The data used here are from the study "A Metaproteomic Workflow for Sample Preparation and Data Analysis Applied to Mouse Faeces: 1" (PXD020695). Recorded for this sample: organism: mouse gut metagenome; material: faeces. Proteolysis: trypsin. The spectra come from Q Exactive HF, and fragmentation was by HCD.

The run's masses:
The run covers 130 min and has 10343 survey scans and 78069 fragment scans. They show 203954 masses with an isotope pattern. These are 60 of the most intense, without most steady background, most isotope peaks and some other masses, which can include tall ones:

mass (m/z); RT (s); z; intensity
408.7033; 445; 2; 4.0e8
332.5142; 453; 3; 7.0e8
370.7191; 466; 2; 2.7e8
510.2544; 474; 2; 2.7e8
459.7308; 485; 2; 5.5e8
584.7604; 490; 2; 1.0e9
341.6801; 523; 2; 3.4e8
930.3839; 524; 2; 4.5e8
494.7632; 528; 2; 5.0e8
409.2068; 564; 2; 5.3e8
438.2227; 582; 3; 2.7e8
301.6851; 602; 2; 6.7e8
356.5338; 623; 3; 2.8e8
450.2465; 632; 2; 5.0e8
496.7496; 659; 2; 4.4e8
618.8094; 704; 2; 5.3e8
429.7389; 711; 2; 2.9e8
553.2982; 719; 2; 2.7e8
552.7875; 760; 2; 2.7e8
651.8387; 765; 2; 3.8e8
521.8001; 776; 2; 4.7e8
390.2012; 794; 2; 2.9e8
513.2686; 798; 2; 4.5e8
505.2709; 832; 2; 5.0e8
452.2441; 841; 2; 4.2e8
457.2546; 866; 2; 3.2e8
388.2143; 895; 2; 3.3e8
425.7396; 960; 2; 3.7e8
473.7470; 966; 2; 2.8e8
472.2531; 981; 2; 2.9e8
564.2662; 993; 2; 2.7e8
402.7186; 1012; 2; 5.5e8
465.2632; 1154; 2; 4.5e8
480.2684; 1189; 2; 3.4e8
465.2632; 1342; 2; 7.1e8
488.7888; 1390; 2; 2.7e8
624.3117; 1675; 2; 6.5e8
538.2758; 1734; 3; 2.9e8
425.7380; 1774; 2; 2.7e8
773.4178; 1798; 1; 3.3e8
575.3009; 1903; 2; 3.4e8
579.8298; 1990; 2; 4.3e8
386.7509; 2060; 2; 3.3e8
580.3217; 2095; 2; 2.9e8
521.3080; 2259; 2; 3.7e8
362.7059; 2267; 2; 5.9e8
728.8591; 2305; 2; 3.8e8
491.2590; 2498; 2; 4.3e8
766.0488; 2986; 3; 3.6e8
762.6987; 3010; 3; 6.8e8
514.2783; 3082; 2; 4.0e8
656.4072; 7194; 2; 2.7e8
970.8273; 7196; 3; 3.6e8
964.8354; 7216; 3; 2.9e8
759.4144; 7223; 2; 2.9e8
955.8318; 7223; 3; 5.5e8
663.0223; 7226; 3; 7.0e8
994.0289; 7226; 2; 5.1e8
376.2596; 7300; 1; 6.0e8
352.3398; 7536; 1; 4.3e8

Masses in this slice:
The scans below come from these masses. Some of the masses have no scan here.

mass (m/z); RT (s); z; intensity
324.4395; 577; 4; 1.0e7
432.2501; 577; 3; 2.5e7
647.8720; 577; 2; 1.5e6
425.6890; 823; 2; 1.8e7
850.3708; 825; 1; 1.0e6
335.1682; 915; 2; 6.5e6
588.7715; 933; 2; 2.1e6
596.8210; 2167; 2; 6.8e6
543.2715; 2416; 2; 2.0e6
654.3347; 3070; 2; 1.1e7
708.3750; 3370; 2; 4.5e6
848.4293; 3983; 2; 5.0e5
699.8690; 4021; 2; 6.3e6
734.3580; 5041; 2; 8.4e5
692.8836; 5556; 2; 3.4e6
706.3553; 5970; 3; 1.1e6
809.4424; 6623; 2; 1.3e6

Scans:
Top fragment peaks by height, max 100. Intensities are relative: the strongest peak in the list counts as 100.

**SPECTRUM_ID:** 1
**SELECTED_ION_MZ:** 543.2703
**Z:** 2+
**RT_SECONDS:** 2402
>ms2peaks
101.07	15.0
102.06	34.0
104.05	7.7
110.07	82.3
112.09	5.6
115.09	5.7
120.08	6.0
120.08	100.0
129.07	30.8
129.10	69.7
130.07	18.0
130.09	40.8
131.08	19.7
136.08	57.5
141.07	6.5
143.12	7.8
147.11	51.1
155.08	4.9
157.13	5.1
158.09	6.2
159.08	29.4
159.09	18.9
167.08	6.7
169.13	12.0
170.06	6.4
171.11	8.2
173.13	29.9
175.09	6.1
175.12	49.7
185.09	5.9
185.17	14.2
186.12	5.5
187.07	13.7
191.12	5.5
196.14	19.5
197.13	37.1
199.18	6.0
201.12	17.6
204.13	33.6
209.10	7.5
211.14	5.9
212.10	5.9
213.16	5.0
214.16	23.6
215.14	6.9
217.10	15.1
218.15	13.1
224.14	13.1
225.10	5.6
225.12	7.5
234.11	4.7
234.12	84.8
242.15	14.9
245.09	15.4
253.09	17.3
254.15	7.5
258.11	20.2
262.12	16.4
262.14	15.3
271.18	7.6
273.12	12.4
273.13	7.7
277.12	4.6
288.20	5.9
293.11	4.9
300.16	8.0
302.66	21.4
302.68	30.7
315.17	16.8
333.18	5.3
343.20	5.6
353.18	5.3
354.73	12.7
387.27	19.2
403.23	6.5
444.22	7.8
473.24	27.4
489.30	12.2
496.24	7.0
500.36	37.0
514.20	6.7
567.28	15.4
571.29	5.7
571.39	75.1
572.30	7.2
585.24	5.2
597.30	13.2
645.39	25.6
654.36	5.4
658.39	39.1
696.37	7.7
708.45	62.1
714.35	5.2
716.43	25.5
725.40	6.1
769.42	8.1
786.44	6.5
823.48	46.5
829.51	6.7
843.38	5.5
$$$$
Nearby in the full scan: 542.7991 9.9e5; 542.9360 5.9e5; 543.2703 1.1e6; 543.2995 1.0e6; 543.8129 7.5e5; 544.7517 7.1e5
Matches:
* QIEFAYEGK via the M+1 peak | 99%
Labelled peaks: y1 +K at 147.11; y2 +G at 204.13; y3 +E at 333.18; y4 +Y at 496.24; y5 +A at 567.28; y6 +F at 714.35; y7 +E at 843.38; b2 +QI at 242.15; y1-18 at 129.10; y1-17 at 130.09; y2-18 at 186.12; y3-18 at 315.17; b2-18 at 224.14; b2-17 at 225.12; b3-18 at 353.18; b5-18 at 571.29; a1 at 101.07; a2 at 214.16; a3 at 343.20; imm(E) at 102.06; imm(F) at 120.08; imm(Y) at 136.08

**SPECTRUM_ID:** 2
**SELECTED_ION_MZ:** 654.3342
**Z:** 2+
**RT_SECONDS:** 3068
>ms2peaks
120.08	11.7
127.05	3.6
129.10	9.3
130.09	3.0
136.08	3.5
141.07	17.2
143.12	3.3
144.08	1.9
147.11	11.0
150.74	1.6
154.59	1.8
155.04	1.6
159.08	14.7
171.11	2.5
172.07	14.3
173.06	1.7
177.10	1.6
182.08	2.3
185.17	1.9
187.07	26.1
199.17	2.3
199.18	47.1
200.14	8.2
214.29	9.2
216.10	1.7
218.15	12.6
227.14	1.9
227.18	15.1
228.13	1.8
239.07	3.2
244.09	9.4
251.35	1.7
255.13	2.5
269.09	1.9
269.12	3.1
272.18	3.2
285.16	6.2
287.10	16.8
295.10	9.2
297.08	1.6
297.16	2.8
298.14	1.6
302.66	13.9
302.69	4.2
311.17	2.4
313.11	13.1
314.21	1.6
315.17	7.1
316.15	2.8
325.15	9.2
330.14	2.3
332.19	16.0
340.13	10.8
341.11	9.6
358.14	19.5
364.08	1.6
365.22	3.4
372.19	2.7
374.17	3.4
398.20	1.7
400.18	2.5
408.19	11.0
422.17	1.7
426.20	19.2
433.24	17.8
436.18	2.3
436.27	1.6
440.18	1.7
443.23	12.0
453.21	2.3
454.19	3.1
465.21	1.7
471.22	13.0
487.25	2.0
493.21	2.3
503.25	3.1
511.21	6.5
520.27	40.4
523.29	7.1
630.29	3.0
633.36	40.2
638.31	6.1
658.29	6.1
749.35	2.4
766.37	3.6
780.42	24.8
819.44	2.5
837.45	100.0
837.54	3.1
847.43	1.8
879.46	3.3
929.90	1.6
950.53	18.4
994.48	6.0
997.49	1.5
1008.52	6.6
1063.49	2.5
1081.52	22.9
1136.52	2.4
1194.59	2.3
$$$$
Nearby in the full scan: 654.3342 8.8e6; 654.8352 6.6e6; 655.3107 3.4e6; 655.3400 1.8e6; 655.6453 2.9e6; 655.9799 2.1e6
Matches:
* ADGNLGFLSTNAK | 99%
Labelled peaks: y1 +K at 147.11; y2 +A at 218.15; y3 +N at 332.19; y4 +T at 433.24; y5 +S at 520.27; y6 +L at 633.36; y7 +F at 780.42; y8 +G at 837.45; y9 +L at 950.53; b2 +AD at 187.07; b3 +G at 244.09; b4 +N at 358.14; b5 +L at 471.22; y1-18 at 129.10; y1-17 at 130.09; y2-18 at 200.14; y3-17 at 315.17; y5-17 at 503.25; y8-18 at 819.44; b4-18 at 340.13; b4-17 at 341.11; b5-18 at 453.21; b5-17 at 454.19; b6-17 at 511.21; b7-17 at 658.29; a2 at 159.08; a3 at 216.10; a4 at 330.14; a5 at 443.23; LG-28 internal at 143.12; GN-28 internal at 144.08; LG internal at 171.11; GN internal at 172.07; DG internal at 173.06; NL internal at 228.13; GNL internal at 285.16; DGN internal at 287.10; STNA internal at 374.17; DGNL internal at 400.18; imm(F) at 120.08

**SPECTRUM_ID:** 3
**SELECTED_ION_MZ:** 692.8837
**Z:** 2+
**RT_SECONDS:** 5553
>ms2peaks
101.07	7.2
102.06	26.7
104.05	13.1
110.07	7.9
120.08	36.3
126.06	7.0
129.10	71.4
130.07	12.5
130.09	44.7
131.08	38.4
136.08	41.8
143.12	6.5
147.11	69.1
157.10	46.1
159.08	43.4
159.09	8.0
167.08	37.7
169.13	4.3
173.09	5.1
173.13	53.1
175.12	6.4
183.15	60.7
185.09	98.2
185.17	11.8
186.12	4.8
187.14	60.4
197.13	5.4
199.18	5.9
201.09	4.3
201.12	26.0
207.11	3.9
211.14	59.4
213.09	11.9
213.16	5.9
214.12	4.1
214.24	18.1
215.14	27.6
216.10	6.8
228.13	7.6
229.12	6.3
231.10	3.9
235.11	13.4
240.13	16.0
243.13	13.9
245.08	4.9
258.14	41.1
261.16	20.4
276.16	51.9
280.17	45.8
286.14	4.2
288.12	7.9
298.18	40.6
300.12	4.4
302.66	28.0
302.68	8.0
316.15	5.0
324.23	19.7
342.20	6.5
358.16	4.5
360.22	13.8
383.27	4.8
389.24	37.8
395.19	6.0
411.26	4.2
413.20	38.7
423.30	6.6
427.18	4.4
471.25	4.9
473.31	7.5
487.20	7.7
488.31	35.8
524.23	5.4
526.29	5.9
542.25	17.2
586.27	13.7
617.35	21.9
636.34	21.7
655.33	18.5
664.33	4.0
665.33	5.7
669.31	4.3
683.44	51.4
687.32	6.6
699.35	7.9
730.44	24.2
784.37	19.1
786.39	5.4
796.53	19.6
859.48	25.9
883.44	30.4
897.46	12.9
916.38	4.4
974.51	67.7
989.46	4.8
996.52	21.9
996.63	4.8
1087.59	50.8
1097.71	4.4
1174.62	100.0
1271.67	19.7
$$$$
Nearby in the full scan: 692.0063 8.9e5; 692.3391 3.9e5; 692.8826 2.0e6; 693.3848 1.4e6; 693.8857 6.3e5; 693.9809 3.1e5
Matches:
* IPSLDELEVIEK | 99%
Labelled peaks: y1 +K at 147.11; y2 +E at 276.16; y3 +I at 389.24; y4 +V at 488.31; y5 +E at 617.35; y6 +L at 730.44; y7 +E at 859.48; y8 +D at 974.51; y9 +L at 1087.59; y10 +S at 1174.62; y11 +P at 1271.67; y11(2+) at 636.34; b2 +IP at 211.14; b3 +S at 298.18; b4 +L at 411.26; b5 +D at 526.29; b6 +E at 655.33; b8 +LE at 897.46; b9 +V at 996.52; y1-18 at 129.10; y1-17 at 130.09; y2-18 at 258.14; b3-18 at 280.17; a2 at 183.15; a4 at 383.27; PS-28 internal at 157.10; PS-18 internal at 167.08; SL-28 internal at 173.13; PS internal at 185.09; VI-28 internal at 185.17; SL internal at 201.12; VI internal at 213.16; EL-28 internal at 215.14; LD internal at 229.12; EL internal at 243.13; DE internal at 245.08; SLD internal at 316.15; LEV internal at 342.20; LDE internal at 358.16; PSLD internal at 413.20; LDEL internal at 471.25; DELE internal at 487.20; PSLDE internal at 542.25; imm(E) at 102.06

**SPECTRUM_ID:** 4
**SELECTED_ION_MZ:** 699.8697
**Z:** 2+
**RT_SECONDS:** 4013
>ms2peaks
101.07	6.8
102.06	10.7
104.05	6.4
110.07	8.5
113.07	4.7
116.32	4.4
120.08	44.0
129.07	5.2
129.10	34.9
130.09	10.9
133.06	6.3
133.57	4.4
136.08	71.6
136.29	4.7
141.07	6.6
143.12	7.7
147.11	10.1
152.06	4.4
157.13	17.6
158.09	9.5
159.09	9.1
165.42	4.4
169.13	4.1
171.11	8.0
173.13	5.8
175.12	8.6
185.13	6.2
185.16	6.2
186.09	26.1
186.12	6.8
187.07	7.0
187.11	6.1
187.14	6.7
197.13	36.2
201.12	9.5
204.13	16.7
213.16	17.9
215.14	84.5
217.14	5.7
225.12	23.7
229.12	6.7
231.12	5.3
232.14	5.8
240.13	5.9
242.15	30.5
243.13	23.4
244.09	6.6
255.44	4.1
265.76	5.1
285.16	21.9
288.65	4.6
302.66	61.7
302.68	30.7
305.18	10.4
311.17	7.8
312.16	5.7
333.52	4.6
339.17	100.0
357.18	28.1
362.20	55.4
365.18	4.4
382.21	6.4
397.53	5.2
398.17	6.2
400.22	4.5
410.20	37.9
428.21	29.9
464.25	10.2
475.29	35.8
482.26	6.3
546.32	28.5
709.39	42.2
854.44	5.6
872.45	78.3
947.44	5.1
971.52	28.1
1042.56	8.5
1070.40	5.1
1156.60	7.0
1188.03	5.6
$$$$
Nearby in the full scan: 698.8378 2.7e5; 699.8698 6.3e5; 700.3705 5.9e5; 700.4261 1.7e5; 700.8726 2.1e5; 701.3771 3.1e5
Matches:
* ELNAVYYAIGTGK | 99%
Labelled peaks: y1 +K at 147.11; y2 +G at 204.13; y3 +T at 305.18; y4 +G at 362.20; y5 +I at 475.29; y6 +A at 546.32; y7 +Y at 709.39; y8 +Y at 872.45; y9 +V at 971.52; y10 +A at 1042.56; y11 +N at 1156.60; b2 +EL at 243.13; b3 +N at 357.18; b4 +A at 428.21; y1-18 at 129.10; y1-17 at 130.09; y2-18 at 186.12; y2-17 at 187.11; y8-18 at 854.44; b2-18 at 225.12; b3-18 at 339.17; b4-18 at 410.20; a1 at 102.06; a2 at 215.14; a4 at 400.22; AV-28 internal at 143.12; AI-28 internal at 157.13; NA-28 internal at 158.09; AV internal at 171.11; AI internal at 185.13; NA internal at 186.09; AIG internal at 242.15; NAV internal at 285.16; YYA internal at 398.17; imm(Y) at 136.08

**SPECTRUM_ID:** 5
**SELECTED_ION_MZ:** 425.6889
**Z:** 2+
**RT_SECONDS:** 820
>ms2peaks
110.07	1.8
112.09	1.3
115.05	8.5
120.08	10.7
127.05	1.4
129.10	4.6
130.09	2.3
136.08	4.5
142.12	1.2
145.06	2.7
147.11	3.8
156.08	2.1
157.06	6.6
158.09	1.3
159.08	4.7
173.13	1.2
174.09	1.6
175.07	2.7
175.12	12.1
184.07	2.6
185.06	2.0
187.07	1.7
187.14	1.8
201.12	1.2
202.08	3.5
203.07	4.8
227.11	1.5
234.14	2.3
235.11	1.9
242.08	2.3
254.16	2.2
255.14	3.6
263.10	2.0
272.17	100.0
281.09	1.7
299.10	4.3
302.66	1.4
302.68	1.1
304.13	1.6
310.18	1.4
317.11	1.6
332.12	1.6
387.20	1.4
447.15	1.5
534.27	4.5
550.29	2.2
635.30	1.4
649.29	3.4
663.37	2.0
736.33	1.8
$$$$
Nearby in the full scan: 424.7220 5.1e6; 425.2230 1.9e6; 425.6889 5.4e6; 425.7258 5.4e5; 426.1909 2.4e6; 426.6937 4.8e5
Matches:
* GGSDFDPR | 95%
Labelled peaks: y1 +R at 175.12; y2 +P at 272.17; y3 +D at 387.20; y4 +F at 534.27; y5 +D at 649.29; y6 +S at 736.33; b2 +GG at 115.05; b3 +S at 202.08; b4 +D at 317.11; y1-17 at 158.09; y2-18 at 254.16; y2-17 at 255.14; b3-18 at 184.07; b4-18 at 299.10; a3 at 174.09; GS-18 internal at 127.05; GS internal at 145.06; SD-28 internal at 175.07; SD-18 internal at 185.06; SD internal at 203.07; DF-28 internal at 235.11; DF internal at 263.10; imm(R-17) at 112.09; imm(F) at 120.08

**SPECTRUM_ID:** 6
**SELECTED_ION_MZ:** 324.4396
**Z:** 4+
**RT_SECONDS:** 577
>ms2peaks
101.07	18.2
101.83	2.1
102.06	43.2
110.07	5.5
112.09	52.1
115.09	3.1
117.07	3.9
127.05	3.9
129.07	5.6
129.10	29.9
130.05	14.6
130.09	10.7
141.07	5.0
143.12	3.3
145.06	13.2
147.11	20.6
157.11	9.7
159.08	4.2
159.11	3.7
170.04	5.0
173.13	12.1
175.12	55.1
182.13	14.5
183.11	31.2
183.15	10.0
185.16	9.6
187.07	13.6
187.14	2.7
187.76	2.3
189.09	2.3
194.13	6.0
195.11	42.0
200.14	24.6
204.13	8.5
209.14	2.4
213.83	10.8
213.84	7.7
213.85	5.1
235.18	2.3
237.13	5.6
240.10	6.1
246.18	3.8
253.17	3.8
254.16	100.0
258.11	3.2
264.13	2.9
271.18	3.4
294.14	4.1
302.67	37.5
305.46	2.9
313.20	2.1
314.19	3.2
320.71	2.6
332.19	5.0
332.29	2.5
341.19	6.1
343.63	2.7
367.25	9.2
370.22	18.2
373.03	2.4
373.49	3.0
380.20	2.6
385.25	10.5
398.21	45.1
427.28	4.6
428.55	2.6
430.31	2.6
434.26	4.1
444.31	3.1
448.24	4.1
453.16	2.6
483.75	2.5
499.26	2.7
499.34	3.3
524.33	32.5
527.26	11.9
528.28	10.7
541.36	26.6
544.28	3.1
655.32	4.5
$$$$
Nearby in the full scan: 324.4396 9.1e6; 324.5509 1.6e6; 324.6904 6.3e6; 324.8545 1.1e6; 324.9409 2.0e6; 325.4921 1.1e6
Matches:
* RPSGEQVPIRR | 99%
Labelled peaks: y1 +R at 175.12; y3 +IR at 444.31; y4 +P at 541.36; y4(2+) at 271.18; y5(2+) +V at 320.71; b2 +RP at 254.16; b3 +S at 341.19; b4 +G at 398.21; b5 +E at 527.26; b5(2+) at 264.13; b6 +Q at 655.32; y1-18 at 157.11; y2-17 at 314.19; y3-17 at 427.28; y4-17 at 524.33; b2-17 at 237.13; b4-18 at 380.20; a3 at 313.20; a4 at 370.22; a5 at 499.26; PIR internal at 367.25; imm(Q) at 101.07; imm(E) at 102.06; imm(R-17) at 112.09

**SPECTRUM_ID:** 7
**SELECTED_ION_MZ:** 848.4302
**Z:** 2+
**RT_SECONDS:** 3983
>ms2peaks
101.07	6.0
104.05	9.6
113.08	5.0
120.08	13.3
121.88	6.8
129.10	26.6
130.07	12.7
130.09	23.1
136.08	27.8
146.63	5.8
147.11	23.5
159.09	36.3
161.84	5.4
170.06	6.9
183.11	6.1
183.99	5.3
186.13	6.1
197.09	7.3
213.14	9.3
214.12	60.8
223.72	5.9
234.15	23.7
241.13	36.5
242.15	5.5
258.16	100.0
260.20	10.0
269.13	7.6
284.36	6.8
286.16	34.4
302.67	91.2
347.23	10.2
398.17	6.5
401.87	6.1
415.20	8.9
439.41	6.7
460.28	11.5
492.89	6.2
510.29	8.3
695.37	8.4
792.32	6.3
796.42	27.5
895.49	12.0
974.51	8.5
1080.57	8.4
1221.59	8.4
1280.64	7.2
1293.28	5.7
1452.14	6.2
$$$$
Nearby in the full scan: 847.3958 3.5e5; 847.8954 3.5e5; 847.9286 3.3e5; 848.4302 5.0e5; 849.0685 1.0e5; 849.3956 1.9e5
Matches:
* WVEAENAVTNAYLSK via the M+1 peak | 99%
Labelled peaks: y1 +K at 147.11; y2 +S at 234.15; y3 +L at 347.23; y4 +Y at 510.29; y6 +NA at 695.37; y7 +T at 796.42; y8 +V at 895.49; y10 +NA at 1080.57; y12 +AE at 1280.64; b2 +WV at 286.16; b3 +E at 415.20; y1-18 at 129.10; y1-17 at 130.09; a2 at 258.16; imm(Y) at 136.08; imm(W) at 159.09

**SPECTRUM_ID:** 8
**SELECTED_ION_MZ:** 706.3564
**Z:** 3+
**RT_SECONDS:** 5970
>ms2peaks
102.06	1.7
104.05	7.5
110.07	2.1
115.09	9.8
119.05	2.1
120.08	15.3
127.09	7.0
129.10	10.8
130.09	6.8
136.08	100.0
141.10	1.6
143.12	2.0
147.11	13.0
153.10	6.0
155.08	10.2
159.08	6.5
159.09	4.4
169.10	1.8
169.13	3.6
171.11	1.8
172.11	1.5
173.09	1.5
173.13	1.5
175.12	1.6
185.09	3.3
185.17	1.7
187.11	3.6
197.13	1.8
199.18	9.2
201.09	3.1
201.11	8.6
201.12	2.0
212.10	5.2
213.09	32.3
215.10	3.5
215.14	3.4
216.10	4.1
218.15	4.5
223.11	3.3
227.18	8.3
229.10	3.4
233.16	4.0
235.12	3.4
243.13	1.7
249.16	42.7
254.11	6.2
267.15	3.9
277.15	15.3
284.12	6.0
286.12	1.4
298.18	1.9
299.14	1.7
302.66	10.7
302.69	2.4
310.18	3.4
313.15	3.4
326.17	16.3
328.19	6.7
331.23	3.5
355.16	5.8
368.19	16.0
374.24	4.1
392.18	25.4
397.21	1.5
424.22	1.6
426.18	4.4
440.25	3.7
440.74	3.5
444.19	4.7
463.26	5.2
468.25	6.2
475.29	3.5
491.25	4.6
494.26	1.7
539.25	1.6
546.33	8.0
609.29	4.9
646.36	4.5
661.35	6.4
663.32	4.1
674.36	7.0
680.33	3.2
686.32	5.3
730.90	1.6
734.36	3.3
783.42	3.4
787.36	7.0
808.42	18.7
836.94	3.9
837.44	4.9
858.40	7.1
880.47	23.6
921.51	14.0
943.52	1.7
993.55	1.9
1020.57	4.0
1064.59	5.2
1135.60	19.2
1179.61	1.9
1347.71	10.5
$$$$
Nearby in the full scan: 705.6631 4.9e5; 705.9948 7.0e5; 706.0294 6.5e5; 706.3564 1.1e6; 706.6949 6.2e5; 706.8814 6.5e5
Matches:
* TGGPMPDLPADALPHWELAK via the M+1 peak | 99%
Labelled peaks: y1 +K at 147.11; y2 +A at 218.15; y3 +L at 331.23; y5 +WE at 646.36; y6 +H at 783.42; y7 +P at 880.47; y7(2+) at 440.74; y8 +L at 993.55; y9 +A at 1064.59; y10 +D at 1179.61; y12 +PA at 1347.71; y12(2+) at 674.36; y13(2+) +L at 730.90; y15(2+) +PD at 836.94; b2 +TG at 159.08; b3 +G at 216.10; b4 +P at 313.15; b5 +M at 444.19; y1-18 at 129.10; y1-17 at 130.09; y2-17 at 201.12; b5-18 at 426.18; imm(E) at 102.06; imm(M) at 104.05; imm(H) at 110.07; imm(W) at 159.09; y15(2+) isotope at 837.44

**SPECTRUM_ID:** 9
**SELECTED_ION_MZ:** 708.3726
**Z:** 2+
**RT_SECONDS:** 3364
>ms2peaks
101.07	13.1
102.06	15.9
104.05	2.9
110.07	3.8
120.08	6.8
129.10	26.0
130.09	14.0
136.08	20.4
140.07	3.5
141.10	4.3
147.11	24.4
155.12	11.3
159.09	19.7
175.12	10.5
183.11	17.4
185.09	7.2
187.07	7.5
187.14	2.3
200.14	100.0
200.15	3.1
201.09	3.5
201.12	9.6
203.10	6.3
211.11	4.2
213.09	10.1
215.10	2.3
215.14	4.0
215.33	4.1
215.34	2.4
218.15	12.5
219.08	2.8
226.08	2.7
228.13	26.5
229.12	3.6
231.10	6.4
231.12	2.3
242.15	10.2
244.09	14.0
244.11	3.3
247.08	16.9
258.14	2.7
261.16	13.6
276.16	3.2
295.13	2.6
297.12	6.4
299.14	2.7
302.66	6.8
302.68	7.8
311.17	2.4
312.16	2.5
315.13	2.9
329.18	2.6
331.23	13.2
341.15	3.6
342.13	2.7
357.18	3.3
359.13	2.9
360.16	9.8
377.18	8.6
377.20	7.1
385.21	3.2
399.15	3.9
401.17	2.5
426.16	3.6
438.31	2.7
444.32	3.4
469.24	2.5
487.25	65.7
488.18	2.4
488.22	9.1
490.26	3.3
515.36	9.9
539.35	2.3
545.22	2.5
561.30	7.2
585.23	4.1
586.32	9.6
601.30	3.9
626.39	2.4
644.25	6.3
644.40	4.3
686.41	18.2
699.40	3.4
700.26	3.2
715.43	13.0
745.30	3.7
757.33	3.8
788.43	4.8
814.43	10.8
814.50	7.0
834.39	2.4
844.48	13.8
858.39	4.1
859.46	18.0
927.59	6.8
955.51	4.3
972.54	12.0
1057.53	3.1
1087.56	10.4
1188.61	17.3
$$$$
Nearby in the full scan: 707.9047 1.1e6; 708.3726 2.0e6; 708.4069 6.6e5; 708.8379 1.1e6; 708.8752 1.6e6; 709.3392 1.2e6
Matches:
* NLTDQEAEAIIAK | 99%
Labelled peaks: y1 +K at 147.11; y2 +A at 218.15; y3 +I at 331.23; y4 +I at 444.32; y5 +A at 515.36; y6 +E at 644.40; y7 +A at 715.43; y8 +E at 844.48; y9 +Q at 972.54; y10 +D at 1087.56; y11 +T at 1188.61; b2 +NL at 228.13; b3 +T at 329.18; y1-18 at 129.10; y1-17 at 130.09; y2-17 at 201.12; y6-18 at 626.39; y9-17 at 955.51; b2-17 at 211.11; b3-18 at 311.17; b3-17 at 312.16; a2 at 200.14; AEAI internal at 385.21; EAEA internal at 401.17; imm(Q) at 101.07; imm(E) at 102.06

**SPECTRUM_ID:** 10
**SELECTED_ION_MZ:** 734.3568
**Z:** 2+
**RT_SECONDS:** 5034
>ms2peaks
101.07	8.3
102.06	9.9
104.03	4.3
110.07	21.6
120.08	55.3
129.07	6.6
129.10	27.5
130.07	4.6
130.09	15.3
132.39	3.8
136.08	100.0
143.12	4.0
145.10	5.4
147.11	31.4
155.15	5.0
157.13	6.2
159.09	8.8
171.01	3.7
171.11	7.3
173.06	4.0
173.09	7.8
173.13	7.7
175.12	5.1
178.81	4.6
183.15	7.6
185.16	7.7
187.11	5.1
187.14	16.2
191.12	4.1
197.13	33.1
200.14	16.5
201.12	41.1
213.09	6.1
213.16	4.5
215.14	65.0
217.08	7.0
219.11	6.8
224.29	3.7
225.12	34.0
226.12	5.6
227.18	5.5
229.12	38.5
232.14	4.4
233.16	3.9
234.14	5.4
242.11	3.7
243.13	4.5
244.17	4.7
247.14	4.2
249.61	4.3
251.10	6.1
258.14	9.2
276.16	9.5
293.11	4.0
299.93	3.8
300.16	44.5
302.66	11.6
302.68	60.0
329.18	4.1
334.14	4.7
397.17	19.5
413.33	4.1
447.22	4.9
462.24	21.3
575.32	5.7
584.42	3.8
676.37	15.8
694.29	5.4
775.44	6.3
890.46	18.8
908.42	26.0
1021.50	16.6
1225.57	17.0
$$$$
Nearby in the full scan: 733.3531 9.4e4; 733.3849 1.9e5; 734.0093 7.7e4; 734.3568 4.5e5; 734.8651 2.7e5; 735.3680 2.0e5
Matches:
* ELGDYDVTLWEK | 99%
Labelled peaks: y1 +K at 147.11; y2 +E at 276.16; y3 +W at 462.24; y4 +L at 575.32; y5 +T at 676.37; y6 +V at 775.44; y7 +D at 890.46; y10 +GDY at 1225.57; b2 +EL at 243.13; b3 +G at 300.16; y1-18 at 129.10; y1-17 at 130.09; y2-18 at 258.14; b2-18 at 225.12; b4-18 at 397.17; a1 at 102.06; a2 at 215.14; LG-28 internal at 143.12; LG internal at 171.11; GD internal at 173.06; VT-28 internal at 173.13; VT internal at 201.12; imm(Y) at 136.08; imm(W) at 159.09

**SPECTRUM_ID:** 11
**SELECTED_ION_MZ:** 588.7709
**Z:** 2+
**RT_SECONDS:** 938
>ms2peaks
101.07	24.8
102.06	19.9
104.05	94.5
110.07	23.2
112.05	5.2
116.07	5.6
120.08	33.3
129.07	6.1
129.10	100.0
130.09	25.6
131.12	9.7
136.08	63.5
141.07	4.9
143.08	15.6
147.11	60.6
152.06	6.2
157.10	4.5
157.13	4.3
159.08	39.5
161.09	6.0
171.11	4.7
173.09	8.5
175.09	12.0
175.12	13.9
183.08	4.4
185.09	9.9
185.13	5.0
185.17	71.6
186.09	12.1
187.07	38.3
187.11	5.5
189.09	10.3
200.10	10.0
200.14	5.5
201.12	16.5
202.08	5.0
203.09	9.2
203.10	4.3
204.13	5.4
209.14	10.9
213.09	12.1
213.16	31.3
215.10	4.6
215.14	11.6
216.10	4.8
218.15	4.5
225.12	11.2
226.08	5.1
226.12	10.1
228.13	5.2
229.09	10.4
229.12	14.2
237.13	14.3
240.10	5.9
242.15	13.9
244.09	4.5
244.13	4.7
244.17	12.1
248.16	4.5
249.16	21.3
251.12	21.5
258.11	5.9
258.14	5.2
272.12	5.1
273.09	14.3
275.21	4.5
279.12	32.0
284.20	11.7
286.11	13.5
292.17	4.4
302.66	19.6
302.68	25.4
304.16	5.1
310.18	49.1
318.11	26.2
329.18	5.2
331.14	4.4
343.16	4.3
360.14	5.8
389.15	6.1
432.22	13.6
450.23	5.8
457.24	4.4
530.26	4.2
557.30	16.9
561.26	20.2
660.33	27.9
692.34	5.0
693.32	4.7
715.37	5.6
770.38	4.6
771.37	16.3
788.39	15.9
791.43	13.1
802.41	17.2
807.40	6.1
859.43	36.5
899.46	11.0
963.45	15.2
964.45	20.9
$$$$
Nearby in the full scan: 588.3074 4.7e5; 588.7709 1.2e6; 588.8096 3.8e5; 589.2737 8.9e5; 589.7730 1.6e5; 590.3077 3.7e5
Matches:
* DAMAQVENGNK | 99%
Labelled peaks: y1 +K at 147.11; y4 +NGN at 432.22; y5 +E at 561.26; y6 +V at 660.33; y7 +Q at 788.39; y8 +A at 859.43; b2 +DA at 187.07; b3 +M at 318.11; b4 +A at 389.15; y1-18 at 129.10; y1-17 at 130.09; y2-17 at 244.13; y7-18 at 770.38; y7-17 at 771.37; a2 at 159.08; NGN internal at 286.11; MAQ internal at 331.14; VEN internal at 343.16; imm(Q) at 101.07; imm(E) at 102.06; imm(M) at 104.05

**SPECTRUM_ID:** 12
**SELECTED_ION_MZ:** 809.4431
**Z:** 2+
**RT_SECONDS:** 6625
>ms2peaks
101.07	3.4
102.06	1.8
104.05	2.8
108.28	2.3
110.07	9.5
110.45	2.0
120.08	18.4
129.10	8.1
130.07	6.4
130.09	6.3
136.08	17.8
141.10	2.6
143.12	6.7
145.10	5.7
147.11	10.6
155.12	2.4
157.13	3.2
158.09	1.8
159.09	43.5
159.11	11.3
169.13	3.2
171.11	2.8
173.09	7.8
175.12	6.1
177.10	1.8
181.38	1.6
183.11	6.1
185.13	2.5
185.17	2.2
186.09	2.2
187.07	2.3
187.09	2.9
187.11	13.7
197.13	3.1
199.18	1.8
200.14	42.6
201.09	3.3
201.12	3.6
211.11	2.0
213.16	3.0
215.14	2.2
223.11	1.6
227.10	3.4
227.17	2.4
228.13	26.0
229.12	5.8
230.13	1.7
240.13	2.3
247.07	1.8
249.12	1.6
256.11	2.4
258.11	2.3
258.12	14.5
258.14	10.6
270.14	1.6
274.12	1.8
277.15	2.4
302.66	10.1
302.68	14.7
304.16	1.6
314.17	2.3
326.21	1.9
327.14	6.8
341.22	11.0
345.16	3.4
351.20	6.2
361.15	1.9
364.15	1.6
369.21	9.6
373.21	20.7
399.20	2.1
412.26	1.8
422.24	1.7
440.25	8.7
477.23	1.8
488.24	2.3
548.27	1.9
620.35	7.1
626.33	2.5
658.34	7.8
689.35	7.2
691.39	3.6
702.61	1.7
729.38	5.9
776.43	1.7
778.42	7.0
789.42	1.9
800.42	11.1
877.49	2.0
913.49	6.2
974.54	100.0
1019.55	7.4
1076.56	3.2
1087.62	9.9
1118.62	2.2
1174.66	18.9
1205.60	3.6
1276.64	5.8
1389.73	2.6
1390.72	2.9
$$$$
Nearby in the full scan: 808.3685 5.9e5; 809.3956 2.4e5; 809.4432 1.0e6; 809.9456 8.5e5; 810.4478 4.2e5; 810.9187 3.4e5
Matches:
* NILAEYLAAGIDPEK via the M+1 peak | 90%
Labelled peaks: y1 +K at 147.11; y3 +PE at 373.21; y4 +D at 488.24; y6 +GI at 658.34; y7 +A at 729.38; y8 +A at 800.42; y9 +L at 913.49; y10 +Y at 1076.56; y11 +E at 1205.60; y12 +A at 1276.64; y13 +L at 1389.73; b2 +NI at 228.13; b3 +L at 341.22; b4 +A at 412.26; y1-18 at 129.10; y1-17 at 130.09; y2-18 at 258.14; b2-17 at 211.11; a2 at 200.14; LAE internal at 314.17; AEY internal at 364.15; LAEY internal at 477.23; imm(E) at 102.06; imm(Y) at 136.08; y13 isotope at 1390.72

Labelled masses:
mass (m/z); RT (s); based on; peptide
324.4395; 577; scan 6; RPSGEQVPIRR
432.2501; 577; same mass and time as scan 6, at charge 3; RPSGEQVPIRR
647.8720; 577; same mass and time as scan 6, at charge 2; RPSGEQVPIRR
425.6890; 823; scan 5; GGSDFDPR
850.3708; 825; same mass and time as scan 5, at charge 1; GGSDFDPR
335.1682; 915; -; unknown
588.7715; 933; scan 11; DAMAQVENGNK
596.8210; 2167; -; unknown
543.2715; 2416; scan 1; QIEFAYEGK via the M+1 peak
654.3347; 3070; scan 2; ADGNLGFLSTNAK
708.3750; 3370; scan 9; NLTDQEAEAIIAK
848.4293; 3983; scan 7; WVEAENAVTNAYLSK via the M+1 peak
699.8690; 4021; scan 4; ELNAVYYAIGTGK
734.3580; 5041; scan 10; ELGDYDVTLWEK
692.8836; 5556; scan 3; IPSLDELEVIEK
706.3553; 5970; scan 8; TGGPMPDLPADALPHWELAK via the M+1 peak
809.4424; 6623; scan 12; NILAEYLAAGIDPEK via the M+1 peak